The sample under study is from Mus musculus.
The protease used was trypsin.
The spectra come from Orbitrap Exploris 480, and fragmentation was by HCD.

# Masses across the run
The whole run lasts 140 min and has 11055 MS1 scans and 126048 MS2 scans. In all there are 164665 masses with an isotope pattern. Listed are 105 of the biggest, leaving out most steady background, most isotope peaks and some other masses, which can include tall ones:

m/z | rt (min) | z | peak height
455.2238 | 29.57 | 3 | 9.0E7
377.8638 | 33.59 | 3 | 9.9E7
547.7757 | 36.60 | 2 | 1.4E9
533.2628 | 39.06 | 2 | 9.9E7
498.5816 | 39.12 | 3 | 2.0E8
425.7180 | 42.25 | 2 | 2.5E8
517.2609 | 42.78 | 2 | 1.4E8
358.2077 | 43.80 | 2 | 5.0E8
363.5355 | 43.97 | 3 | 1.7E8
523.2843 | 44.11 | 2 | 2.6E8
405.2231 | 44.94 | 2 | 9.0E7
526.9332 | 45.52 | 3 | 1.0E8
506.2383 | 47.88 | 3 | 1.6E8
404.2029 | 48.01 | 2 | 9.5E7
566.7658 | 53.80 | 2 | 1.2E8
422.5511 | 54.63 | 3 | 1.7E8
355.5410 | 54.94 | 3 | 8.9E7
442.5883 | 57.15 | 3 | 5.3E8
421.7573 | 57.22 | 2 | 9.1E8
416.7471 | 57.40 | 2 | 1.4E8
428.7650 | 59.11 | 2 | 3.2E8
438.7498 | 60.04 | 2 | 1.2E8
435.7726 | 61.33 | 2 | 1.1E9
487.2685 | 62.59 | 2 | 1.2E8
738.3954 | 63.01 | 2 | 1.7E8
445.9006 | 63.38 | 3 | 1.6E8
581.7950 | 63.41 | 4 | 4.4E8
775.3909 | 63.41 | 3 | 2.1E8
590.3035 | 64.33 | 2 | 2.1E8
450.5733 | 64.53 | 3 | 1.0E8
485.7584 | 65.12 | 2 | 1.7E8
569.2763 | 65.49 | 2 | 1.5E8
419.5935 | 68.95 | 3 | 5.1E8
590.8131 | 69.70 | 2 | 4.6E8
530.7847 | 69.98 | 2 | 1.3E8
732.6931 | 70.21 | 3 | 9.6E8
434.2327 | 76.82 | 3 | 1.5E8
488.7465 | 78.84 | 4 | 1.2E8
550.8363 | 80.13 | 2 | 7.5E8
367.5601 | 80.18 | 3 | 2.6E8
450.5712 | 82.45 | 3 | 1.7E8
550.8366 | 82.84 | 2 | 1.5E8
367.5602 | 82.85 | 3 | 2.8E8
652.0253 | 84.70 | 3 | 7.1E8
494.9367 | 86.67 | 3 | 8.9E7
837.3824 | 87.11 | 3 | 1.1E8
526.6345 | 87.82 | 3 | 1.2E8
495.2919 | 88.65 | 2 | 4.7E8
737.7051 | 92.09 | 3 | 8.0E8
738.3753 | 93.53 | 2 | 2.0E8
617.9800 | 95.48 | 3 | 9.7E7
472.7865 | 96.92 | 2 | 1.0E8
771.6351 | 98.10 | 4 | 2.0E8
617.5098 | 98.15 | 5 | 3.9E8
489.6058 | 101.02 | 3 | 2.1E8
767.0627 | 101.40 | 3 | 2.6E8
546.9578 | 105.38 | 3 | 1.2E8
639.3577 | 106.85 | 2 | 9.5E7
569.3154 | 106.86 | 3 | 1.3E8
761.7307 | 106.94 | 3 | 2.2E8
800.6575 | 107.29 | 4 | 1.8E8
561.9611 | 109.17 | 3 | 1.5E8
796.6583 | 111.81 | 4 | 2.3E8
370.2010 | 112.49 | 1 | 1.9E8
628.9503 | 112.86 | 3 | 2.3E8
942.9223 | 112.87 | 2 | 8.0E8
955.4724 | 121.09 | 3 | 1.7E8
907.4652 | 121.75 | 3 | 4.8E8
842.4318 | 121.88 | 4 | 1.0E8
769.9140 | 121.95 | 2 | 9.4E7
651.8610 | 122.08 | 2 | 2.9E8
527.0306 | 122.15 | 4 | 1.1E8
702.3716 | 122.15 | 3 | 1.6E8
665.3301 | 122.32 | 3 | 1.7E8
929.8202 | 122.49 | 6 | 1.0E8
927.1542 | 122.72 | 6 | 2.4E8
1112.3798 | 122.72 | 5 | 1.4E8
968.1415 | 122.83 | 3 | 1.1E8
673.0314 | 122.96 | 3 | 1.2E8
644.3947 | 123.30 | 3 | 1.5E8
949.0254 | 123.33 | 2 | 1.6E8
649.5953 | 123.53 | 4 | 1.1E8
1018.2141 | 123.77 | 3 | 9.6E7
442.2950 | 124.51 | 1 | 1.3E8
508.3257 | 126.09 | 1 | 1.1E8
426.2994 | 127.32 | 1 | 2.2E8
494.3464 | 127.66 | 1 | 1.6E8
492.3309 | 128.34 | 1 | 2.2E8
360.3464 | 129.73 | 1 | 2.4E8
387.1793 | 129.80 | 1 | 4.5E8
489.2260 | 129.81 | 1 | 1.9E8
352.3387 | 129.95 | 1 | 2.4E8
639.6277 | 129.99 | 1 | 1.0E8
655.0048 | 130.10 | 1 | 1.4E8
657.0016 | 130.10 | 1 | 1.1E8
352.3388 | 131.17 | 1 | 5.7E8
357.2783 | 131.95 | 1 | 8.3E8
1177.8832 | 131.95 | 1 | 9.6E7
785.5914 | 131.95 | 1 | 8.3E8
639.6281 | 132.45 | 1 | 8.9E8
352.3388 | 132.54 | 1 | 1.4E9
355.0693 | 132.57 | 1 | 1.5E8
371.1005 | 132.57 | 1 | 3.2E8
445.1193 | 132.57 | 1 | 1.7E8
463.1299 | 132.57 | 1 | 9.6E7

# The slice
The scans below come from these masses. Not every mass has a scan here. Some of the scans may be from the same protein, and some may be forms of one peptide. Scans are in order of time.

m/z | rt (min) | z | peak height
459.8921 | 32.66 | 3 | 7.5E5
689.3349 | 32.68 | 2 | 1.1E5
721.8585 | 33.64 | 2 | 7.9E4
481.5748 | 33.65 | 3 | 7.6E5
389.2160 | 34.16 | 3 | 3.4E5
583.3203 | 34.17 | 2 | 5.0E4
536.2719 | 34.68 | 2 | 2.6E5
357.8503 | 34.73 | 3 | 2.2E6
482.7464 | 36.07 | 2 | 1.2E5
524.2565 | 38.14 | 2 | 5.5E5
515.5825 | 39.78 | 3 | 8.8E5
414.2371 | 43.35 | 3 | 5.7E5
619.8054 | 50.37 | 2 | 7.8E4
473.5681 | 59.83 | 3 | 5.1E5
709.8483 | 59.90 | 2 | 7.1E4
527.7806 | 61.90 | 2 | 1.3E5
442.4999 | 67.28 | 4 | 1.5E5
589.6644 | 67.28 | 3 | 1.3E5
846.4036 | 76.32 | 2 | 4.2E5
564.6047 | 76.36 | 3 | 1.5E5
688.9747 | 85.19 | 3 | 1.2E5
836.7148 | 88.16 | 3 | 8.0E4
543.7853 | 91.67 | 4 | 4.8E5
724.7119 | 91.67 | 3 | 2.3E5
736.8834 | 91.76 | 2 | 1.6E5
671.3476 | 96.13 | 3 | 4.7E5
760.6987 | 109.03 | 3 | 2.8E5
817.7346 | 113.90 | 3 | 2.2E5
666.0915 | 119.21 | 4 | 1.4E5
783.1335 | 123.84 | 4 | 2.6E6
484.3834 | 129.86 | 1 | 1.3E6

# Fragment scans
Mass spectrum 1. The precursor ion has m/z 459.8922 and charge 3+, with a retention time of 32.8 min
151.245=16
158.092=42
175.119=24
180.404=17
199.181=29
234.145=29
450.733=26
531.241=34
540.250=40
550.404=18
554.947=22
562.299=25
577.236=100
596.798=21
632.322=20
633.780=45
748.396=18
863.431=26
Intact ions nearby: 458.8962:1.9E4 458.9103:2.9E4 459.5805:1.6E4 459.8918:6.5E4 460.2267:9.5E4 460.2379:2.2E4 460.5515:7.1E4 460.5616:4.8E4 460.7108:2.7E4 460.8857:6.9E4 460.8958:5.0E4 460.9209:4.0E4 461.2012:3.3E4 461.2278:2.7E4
Sequence: NALSEDSVGRDSK
Probability: 0.99
Protein: C5a anaphylatoxin chemotactic receptor 1 (C5ar1, P30993)
Explained peaks:
158.092 a_2
234.145 y_2
531.241 y_10-H2O++
540.250 y_10++
562.299 y_5
596.798 y_11++
632.322 y_12++
748.396 y_7
863.431 y_8

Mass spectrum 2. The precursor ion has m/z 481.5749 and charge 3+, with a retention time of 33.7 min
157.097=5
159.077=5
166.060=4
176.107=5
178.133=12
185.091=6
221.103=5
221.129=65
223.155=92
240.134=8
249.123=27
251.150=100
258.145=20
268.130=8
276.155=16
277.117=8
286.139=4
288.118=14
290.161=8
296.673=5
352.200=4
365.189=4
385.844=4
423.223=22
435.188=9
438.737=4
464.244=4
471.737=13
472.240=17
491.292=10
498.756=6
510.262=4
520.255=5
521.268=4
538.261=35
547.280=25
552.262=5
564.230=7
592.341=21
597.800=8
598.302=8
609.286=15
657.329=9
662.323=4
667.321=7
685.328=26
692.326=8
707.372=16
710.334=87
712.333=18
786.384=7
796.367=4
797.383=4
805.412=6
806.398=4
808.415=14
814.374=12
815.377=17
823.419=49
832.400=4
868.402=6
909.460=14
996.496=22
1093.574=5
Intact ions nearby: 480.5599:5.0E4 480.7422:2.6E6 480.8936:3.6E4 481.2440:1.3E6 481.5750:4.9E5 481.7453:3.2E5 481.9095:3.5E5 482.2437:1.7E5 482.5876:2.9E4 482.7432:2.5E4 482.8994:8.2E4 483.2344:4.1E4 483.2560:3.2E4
Sequence: TFTPSTTDTSTRK
Probability: 0.99
Protein: C5a anaphylatoxin chemotactic receptor 1 (C5ar1, P30993)
Explained peaks:
221.129 a_2
249.123 b_2
268.130 int(TPS-H2O)
286.139 int(TPS)
296.673 y_5++
365.189 y_10+++
491.292 y_4
498.756 y_9++
547.280 y_10++
592.341 y_5
597.800 y_11++
598.302 y_11++ 13C
662.323 y_12-H2O++
707.372 y_6
808.415 y_7
909.460 y_8
996.496 y_9
Probably co-isolated: HLTGEFEK, charge 2, m/z 480.74; its peaks: b_2 251.150, y_2 276.155, b_3 352.200, y_3 423.223, b_5 538.261, y_4 552.262, y_5 609.286, b_6 685.328, y_6 710.334, b_7 814.374, y_7 823.419

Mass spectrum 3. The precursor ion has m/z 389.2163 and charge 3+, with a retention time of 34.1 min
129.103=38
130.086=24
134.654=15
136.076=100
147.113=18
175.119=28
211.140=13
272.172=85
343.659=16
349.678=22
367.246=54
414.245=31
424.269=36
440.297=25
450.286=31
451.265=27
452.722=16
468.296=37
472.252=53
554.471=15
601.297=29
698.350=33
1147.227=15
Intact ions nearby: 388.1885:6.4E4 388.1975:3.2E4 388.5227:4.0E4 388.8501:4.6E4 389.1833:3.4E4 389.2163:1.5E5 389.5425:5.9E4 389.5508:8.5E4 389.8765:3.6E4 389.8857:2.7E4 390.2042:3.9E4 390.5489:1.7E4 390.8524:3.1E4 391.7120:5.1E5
Sequence: RPLTPEAEPR
Probability: 0.99
Protein: Steryl-sulfatase (Sts, P50427)
Explained peaks:
175.119 y_1
272.172 y_2
349.678 y_6++
367.246 b_3
440.297 a_4
450.286 b_4-H2O
451.265 b_4-NH3
468.296 b_4
472.252 y_4
601.297 y_5
698.350 y_6

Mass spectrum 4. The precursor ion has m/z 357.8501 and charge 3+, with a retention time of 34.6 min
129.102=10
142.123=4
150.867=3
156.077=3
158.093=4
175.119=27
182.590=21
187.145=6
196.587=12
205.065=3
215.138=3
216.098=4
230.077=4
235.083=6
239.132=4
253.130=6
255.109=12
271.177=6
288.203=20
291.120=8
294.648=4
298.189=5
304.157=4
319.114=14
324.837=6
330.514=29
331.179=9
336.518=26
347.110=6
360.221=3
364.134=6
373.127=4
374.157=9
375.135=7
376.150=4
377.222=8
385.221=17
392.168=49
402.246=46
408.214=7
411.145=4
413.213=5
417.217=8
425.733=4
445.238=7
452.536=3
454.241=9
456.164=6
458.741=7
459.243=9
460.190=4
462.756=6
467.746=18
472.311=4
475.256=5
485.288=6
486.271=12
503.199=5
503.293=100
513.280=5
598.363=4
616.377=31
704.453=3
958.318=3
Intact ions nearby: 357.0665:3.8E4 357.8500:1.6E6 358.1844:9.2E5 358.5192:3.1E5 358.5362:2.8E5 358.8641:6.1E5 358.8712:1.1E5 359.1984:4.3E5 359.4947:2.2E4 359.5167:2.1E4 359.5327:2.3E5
Sequence: M(+15.99)GNHLTNLR
Probability: 0.99
Protein: Ferritin light chain 1 (Ftl1, P29391)
Explained peaks:
158.093 y_1-NH3
175.119 y_1
187.145 int(LT-CO)
205.065 b_2
215.138 int(LT)
216.098 int(TN)
255.109 b_3-CH4SO
271.177 y_2-NH3
288.203 y_2
336.518 parent-CH4SO+++
377.222 y_6++
385.221 y_3-NH3
392.168 b_4-CH4SO
402.246 y_3
425.733 y_7-NH3++
454.241 y_8-NH3++
456.164 b_4
462.756 y_8++
485.288 y_4-H2O
486.271 y_4-NH3
503.293 y_4
598.363 y_5-H2O
616.377 y_5

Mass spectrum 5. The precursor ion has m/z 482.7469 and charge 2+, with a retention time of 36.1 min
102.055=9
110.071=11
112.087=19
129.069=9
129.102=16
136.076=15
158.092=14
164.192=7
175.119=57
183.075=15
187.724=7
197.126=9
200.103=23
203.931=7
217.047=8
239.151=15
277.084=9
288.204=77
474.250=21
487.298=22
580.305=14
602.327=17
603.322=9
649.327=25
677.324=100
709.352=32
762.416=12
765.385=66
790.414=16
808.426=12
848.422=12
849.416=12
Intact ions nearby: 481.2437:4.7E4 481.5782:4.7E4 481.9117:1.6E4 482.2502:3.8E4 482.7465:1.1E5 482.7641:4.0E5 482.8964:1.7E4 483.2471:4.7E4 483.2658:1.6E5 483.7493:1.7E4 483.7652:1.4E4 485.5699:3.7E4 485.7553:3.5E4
Sequence: AQYDAVAAR
Probability: 0.85
Explained peaks:
112.087 R-NH3 immonium
136.076 Y immonium
158.092 y_1-NH3
175.119 y_1
183.075 b_2-NH3
200.103 b_2
487.298 y_5
602.327 y_6
765.385 y_7

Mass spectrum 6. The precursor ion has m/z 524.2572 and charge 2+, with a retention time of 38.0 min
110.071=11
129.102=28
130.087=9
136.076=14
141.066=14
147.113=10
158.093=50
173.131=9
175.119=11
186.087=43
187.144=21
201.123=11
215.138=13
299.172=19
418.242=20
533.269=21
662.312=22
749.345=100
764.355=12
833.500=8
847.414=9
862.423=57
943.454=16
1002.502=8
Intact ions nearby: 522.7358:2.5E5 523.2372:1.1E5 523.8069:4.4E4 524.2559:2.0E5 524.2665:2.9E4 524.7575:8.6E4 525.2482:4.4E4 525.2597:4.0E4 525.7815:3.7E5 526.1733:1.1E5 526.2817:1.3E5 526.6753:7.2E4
Sequence: NALSEDSVGR
Probability: 0.99
Protein: C5a anaphylatoxin chemotactic receptor 1 (C5ar1, P30993)
Explained peaks:
158.093 a_2
173.131 int(LS-CO)
175.119 y_1
186.087 b_2
201.123 int(LS)
299.172 b_3
418.242 y_4
533.269 y_5
662.312 y_6
749.345 y_7
862.423 y_8

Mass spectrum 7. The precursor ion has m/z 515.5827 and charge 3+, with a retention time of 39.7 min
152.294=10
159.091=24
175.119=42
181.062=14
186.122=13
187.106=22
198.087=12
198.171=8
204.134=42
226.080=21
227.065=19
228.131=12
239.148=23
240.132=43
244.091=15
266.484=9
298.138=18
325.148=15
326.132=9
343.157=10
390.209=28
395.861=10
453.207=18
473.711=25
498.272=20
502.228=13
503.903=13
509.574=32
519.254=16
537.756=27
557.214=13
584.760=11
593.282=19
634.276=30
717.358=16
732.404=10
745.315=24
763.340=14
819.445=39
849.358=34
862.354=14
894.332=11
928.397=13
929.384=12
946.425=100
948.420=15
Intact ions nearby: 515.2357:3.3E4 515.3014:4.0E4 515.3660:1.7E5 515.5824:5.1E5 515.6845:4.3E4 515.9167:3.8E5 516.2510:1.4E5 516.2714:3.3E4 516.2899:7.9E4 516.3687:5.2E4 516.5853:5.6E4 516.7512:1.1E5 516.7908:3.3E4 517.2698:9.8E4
Sequence: QDVQKPSQDEWGK
Probability: 0.99
Protein: Ferritin light chain 1 (Ftl1, P29391)
Explained peaks:
159.091 W immonium
186.122 y_2-H2O
187.106 y_2-NH3
204.134 y_2
226.080 b_2-H2O
227.065 b_2-NH3
228.131 int(VQ)
244.091 b_2
325.148 b_3-H2O
326.132 b_3-NH3
343.157 b_3
390.209 y_3
453.207 b_4-H2O
473.711 y_8++
502.228 y_4-NH3
509.574 parent-H2O+++
519.254 y_4
537.756 y_9++
557.214 int(PSQDE)
593.282 y_10-NH3++
634.276 y_5
745.315 y_6-NH3
849.358 y_7
928.397 y_8-H2O
929.384 y_8-NH3
946.425 y_8

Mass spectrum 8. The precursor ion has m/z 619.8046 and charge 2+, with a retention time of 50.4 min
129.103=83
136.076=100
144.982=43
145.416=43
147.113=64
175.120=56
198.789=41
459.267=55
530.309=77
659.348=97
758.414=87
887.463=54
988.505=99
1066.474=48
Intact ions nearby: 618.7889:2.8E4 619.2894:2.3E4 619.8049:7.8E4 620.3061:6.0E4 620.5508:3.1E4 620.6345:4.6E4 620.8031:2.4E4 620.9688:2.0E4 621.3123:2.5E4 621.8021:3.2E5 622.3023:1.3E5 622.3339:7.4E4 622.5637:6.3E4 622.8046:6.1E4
Sequence: YSTEVEAAVNR
Probability: 0.99
Protein: Ferritin light chain 1 (Ftl1, P29391)
Explained peaks:
136.076 Y immonium
175.120 y_1
459.267 y_4
530.309 y_5
659.348 y_6
758.414 y_7
887.463 y_8
988.505 y_9

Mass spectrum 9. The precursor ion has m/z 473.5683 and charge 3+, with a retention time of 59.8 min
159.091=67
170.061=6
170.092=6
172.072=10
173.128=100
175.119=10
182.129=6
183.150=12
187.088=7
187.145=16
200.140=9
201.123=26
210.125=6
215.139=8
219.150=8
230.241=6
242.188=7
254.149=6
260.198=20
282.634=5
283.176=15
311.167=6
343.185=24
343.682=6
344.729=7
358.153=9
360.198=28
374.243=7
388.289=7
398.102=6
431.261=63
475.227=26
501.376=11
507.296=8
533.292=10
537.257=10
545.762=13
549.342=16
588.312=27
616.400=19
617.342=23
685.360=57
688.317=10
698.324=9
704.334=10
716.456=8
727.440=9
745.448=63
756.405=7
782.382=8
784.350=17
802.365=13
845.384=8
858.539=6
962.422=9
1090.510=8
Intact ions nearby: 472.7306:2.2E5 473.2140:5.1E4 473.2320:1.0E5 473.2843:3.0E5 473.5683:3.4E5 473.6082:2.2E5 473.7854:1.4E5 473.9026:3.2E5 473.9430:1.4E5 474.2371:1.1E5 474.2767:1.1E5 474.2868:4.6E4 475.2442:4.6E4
Sequence: GGTLKDDDWGNIK
Probability: 0.99
Protein: Ubiquitin carboxyl-terminal hydrolase 14 (Usp14, Q9JMA1)
Explained peaks:
159.091 W immonium
242.188 y_2-H2O
260.198 y_2
358.153 int(WGN)
374.243 y_3
431.261 y_4
545.762 y_9++
617.342 y_5
784.350 b_8-H2O
802.365 b_8
962.422 y_8
1090.510 y_9

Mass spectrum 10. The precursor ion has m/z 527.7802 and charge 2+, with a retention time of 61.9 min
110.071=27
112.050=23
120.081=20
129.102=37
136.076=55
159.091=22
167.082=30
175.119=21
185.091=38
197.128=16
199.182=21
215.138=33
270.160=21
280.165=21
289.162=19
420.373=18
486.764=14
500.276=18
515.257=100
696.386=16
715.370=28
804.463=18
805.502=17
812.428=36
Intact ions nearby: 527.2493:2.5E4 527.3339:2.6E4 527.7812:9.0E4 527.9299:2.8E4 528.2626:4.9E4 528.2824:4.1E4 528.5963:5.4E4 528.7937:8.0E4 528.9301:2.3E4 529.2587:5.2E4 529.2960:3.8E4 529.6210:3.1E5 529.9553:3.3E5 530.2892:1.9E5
Sequence: ELPSIPENR
Probability: 0.99
Protein: DENN domain-containing protein 1A (Dennd1a, Q8K382)
Explained peaks:
175.119 y_1
215.138 a_2
289.162 y_2
515.257 y_4
715.370 y_6
812.428 y_7

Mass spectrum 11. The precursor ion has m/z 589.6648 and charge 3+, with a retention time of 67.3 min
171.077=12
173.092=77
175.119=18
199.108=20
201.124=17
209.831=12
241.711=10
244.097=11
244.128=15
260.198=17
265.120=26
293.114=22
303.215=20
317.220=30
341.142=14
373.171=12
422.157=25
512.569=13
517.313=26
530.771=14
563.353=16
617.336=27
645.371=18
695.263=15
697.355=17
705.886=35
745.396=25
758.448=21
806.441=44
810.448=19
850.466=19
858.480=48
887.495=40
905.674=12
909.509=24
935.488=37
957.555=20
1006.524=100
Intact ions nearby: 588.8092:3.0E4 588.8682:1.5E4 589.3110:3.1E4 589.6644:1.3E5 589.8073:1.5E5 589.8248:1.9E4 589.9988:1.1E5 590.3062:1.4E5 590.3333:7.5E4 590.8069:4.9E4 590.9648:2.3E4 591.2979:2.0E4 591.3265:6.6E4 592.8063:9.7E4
Sequence: DLKPENIVLQQGEKR
Probability: 0.99
Protein: Inhibitor of nuclear factor kappa-B kinase subunit beta (Ikbkb, O88351)
Explained peaks:
175.119 y_1
201.124 a_2
303.215 y_2
617.336 y_5
697.355 b_6
705.886 y_12++
745.396 y_6
810.448 b_7
858.480 y_7
909.509 b_8
957.555 y_8

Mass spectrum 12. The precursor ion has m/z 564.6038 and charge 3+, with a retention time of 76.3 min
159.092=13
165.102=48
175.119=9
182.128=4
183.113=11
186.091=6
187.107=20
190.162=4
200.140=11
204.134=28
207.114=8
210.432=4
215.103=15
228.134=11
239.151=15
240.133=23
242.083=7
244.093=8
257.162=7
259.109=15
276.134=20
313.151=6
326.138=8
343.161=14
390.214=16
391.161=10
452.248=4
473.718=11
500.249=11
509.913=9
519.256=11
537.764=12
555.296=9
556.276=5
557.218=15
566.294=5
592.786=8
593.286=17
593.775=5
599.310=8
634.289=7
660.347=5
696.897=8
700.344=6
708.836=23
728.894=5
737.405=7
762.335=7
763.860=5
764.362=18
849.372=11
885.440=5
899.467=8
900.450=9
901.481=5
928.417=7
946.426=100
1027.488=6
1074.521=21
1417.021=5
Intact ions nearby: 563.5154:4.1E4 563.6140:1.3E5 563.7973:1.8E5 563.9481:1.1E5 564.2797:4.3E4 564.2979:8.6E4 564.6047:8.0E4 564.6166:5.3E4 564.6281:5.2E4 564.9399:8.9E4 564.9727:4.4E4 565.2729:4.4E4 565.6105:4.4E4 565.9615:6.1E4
Relative to scan 7, this peptide measures about 147.06 Da heavier. The peaks in common include that scan's y_2, y_3, y_4, y_7, y_8, y_8++ and y_9++. Shifted by that mass: that scan's b_2 to 391.161 (b_3 here).
Sequence: FQDVQKPSQDEWGK
Probability: 0.99
Protein: Ferritin light chain 1 (Ftl1, P29391)
Explained peaks:
159.092 W immonium
187.107 y_2-NH3
200.140 int(VQ-CO)
204.134 y_2
215.103 int(DV)
228.134 int(VQ)
244.093 int(QD)
257.162 int(QK)
259.109 b_2-NH3
276.134 b_2
313.151 int(PSQ)
343.161 int(QDV)
390.214 y_3
391.161 b_3
473.718 y_8++
519.256 y_4
537.764 y_9++
557.218 int(PSQDE)
592.786 y_10-H2O++
708.836 y_12++
762.335 y_6
763.860 y_13-H2O++
849.372 y_7
928.417 y_8-H2O
946.426 y_8
1074.521 y_9

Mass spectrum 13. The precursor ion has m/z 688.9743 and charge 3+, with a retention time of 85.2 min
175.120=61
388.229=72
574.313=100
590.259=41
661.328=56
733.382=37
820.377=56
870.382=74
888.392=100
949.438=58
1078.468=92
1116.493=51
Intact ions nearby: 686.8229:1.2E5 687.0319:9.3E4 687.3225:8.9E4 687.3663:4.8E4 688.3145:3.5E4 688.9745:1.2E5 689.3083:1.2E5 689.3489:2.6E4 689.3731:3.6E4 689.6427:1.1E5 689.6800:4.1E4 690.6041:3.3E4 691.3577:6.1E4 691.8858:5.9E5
Sequence: SLHGAYGDSVEEMDWGVGR
Probability: 0.90
Protein: Steryl-sulfatase (Sts, P50427)
Explained peaks:
175.120 y_1
388.229 y_4
574.313 y_5
820.377 y_7
870.382 b_9-H2O
888.392 b_9
949.438 y_8
1078.468 y_9
1116.493 b_11

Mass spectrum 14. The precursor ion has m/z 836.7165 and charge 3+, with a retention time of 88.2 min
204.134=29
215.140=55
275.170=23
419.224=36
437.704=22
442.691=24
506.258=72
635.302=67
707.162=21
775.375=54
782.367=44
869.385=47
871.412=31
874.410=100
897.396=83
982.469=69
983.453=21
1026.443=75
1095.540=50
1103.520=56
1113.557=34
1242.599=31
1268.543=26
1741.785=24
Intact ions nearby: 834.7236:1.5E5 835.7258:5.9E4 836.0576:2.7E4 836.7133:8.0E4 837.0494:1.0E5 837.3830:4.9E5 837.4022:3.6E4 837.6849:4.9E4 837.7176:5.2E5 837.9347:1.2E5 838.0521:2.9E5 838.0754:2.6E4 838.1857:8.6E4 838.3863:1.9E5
Sequence: not identified
Seems to contain ions of: EIETYHNLLEGGQEDFESSGAGK, charge 3, m/z 837.38; its peaks: y_2 204.134, y_3 275.170, y_5 419.224, y_6 506.258, y_7 635.302, y_8 782.367, y_9 897.396, y_10 1026.443, b_9 1113.557, b_10 1242.599, y_13 1268.543

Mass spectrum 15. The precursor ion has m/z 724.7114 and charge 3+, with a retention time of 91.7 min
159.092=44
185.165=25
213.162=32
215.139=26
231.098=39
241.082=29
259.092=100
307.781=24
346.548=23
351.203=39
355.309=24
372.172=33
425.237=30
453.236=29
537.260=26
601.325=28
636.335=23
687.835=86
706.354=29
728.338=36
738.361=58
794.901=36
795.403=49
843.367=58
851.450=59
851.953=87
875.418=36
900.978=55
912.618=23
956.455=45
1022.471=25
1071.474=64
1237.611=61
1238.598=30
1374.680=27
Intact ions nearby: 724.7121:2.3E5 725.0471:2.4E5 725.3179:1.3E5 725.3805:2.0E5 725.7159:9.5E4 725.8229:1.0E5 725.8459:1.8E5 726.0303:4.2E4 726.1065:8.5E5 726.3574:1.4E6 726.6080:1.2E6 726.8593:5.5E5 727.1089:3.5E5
Sequence: EEIVLLTHGDSVDKVADGFK
Probability: 0.99
Protein: GMP synthase [glutamine-hydrolyzing] (Gmps, Q3THK7)
Explained peaks:
185.165 int(IV-CO)
213.162 int(IV)
215.139 int(LT)
231.098 a_2
241.082 b_2-H2O
259.092 b_2
351.203 y_3
372.172 b_3
453.236 b_4-H2O
636.335 y_6
687.835 y_13++
738.361 y_14++
794.901 y_15++
795.403 y_15++ 13C
851.450 y_16++
851.953 y_16++ 13C
900.978 y_17++
1237.611 y_12

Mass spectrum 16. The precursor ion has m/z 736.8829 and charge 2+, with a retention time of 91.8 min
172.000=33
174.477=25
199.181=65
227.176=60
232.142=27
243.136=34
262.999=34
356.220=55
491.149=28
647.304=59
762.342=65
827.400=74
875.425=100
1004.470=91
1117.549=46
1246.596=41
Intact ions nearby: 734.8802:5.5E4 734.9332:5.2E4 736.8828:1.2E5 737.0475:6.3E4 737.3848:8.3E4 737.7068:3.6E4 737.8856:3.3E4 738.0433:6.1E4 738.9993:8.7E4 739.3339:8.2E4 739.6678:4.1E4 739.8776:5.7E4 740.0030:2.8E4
Sequence: LLELELDEAGSAGR
Probability: 0.99
Protein: Docking protein 3 (Dok3, Q9QZK7)
Explained peaks:
199.181 a_2
227.176 b_2
232.142 y_2
243.136 int(LE)
356.220 b_3
762.342 y_8
875.425 y_9
1004.470 y_10
1117.549 y_11
1246.596 y_12

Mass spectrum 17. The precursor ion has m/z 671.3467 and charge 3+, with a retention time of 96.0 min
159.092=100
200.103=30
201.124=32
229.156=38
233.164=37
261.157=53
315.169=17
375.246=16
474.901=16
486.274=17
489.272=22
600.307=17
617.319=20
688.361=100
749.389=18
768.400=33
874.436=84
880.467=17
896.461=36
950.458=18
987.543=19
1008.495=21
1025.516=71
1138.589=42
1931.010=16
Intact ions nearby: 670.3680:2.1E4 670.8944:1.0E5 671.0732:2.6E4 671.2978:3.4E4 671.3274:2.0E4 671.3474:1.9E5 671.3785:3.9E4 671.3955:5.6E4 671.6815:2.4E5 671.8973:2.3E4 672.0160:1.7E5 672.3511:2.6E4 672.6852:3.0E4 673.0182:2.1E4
Sequence: FLLHEQQELWAQDLNK
Probability: 0.99
Protein: 1-phosphatidylinositol 4,5-bisphosphate phosphodiesterase gamma-2 (Plcg2, Q8CIH5)
Explained peaks:
159.092 W immonium
200.103 int(AQ)
233.164 a_2
261.157 b_2
489.272 y_4
600.307 y_5-NH3
617.319 y_5
688.361 y_6
768.400 b_6
874.436 y_7
896.461 b_7
987.543 y_8
1008.495 b_8-NH3
1025.516 b_8
1138.589 b_9

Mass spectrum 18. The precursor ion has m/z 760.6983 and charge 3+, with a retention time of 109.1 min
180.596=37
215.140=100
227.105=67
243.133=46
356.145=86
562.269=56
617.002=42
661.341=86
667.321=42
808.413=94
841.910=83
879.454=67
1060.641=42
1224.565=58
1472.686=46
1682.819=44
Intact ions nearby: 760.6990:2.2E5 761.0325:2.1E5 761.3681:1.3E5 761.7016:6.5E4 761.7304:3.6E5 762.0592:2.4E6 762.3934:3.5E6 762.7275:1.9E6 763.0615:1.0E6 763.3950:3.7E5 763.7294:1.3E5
Sequence: IEPEEPITFSEEAFVSHYR
Probability: 0.90
Protein: DENN domain-containing protein 1A (Dennd1a, Q8K382)
Explained peaks:
215.140 a_2
227.105 int(EP)
243.133 b_2
356.145 int(EPE)
562.269 y_4
661.341 y_5
808.413 b_7
841.910 y_14++
879.454 y_7
1224.565 y_10
1472.686 b_13
1682.819 y_14

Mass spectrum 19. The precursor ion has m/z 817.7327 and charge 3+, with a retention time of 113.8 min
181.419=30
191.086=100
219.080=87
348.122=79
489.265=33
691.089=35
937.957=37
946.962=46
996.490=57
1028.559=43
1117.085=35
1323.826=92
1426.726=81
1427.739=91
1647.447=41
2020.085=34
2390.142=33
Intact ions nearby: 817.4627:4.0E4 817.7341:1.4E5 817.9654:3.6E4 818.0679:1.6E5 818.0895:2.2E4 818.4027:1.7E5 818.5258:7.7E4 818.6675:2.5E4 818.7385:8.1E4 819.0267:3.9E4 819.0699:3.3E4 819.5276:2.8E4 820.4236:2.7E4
Sequence: SMELVQAEHPDWPETLVEAAAK
Probability: 0.60
Protein: Hyaluronidase-1 (Hyal1, Q91ZJ9), if the peptide is right
Explained peaks:
191.086 a_2
219.080 b_2
348.122 b_3
489.265 y_5
937.957 y_17-NH3++
1028.559 y_10
1426.726 y_13
1427.739 y_13 13C

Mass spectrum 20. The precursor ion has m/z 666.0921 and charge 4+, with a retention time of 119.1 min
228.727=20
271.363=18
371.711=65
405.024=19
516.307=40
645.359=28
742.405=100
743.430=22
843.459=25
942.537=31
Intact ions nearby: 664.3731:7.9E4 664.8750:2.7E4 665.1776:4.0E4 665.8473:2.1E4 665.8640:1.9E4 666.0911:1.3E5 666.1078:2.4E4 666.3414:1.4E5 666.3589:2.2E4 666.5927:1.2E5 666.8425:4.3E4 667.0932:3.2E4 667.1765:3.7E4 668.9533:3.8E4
Sequence: QDEWIKFDDDKVSIVTPEDILR
Probability: 0.60
Protein: Ubiquitin carboxyl-terminal hydrolase 14 (Usp14, Q9JMA1), if the peptide is right
Explained peaks:
371.711 y_6++
516.307 y_4
645.359 y_5
742.405 y_6
843.459 y_7
942.537 y_8

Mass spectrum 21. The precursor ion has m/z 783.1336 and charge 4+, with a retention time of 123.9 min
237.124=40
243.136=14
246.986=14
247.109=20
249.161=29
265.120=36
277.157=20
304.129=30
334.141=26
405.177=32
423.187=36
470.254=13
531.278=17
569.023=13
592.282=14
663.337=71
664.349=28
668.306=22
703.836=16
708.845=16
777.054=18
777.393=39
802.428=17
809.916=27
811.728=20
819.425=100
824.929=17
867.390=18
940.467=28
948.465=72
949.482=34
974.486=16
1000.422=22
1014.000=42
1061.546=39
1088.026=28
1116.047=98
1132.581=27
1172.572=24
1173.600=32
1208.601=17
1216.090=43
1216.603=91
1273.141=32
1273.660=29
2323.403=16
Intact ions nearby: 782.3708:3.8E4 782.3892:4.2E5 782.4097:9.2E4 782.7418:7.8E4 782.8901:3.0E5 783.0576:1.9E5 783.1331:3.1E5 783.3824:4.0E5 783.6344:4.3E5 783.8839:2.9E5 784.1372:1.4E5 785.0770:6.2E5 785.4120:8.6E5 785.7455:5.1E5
Sequence: ASYTYLSLGFFFDRDDVALEGVGHFFR
Probability: 0.90
Protein: Ferritin light chain 1 (Ftl1, P29391)
Explained peaks:
237.124 int(YT-CO)
247.109 int(YT-H2O)
265.120 int(YT)
304.129 b_3-H2O
405.177 b_4-H2O
423.187 b_4
531.278 y_9++
663.337 y_5
819.425 y_7
940.467 y_16++
948.465 y_8
1014.000 y_17++
1061.546 y_9
1116.047 y_19++
1132.581 y_10
1172.572 y_20++
1216.090 y_21++

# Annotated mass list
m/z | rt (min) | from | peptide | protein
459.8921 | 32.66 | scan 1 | NALSEDSVGRDSK | C5ar1
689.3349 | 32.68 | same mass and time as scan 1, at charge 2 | NALSEDSVGRDSK | C5ar1
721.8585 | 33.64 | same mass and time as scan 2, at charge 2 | TFTPSTTDTSTRK | C5ar1
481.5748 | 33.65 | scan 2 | TFTPSTTDTSTRK | C5ar1
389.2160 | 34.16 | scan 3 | RPLTPEAEPR | Sts
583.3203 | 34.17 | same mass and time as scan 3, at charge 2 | RPLTPEAEPR | Sts
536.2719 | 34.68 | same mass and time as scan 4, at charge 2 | M(+15.99)GNHLTNLR | Ftl1
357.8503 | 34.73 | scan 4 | M(+15.99)GNHLTNLR | Ftl1
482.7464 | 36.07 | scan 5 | AQYDAVAAR | -
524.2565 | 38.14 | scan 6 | NALSEDSVGR | C5ar1
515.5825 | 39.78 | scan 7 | QDVQKPSQDEWGK | Ftl1
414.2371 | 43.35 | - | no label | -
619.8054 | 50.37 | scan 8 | YSTEVEAAVNR | Ftl1
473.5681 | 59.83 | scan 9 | GGTLKDDDWGNIK | Usp14
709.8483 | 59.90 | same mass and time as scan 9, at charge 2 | GGTLKDDDWGNIK | Usp14
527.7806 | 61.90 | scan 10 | ELPSIPENR | Dennd1a
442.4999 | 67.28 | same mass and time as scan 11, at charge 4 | DLKPENIVLQQGEKR | Ikbkb
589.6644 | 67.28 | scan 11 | DLKPENIVLQQGEKR | Ikbkb
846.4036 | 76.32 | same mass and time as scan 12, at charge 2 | FQDVQKPSQDEWGK | Ftl1
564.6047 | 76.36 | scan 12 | FQDVQKPSQDEWGK | Ftl1
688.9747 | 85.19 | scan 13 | SLHGAYGDSVEEMDWGVGR | Sts
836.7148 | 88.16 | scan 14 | no label | -
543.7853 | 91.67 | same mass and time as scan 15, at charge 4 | EEIVLLTHGDSVDKVADGFK | Gmps
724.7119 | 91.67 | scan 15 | EEIVLLTHGDSVDKVADGFK | Gmps
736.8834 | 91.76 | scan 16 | LLELELDEAGSAGR | Dok3
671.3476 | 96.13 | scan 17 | FLLHEQQELWAQDLNK | Plcg2
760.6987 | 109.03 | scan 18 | IEPEEPITFSEEAFVSHYR | Dennd1a
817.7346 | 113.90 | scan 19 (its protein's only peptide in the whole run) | SMELVQAEHPDWPETLVEAAAK (uncertain) | Hyal1, if the peptide is right (rests on one peptide)
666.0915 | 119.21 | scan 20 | QDEWIKFDDDKVSIVTPEDILR (uncertain) | Usp14, if the peptide is right
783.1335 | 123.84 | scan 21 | ASYTYLSLGFFFDRDDVALEGVGHFFR | Ftl1
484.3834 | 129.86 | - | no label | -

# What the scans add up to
- Scans 1, 2 and 6: 3 peptides of C5a anaphylatoxin chemotactic receptor 1 (C5ar1, P30993). These scans cover residues 322-347 of its 351 residues.
- Scans 3 and 13: 2 peptides of Steryl-sulfatase (Sts, P50427). These scans cover residues 311-329 and 520-529 of its 624 residues.
- Scans 4, 7, 8, 12 and 21: 5 peptides of Ferritin light chain 1 (Ftl1, P29391). These scans cover residues 9-19, 27-53, 79-92 and 145-153 of its 183 residues.
- Scans 10 and 18: 2 peptides of DENN domain-containing protein 1A (Dennd1a, Q8K382). These scans cover residues 162-170 and 329-347 of its 1016 residues.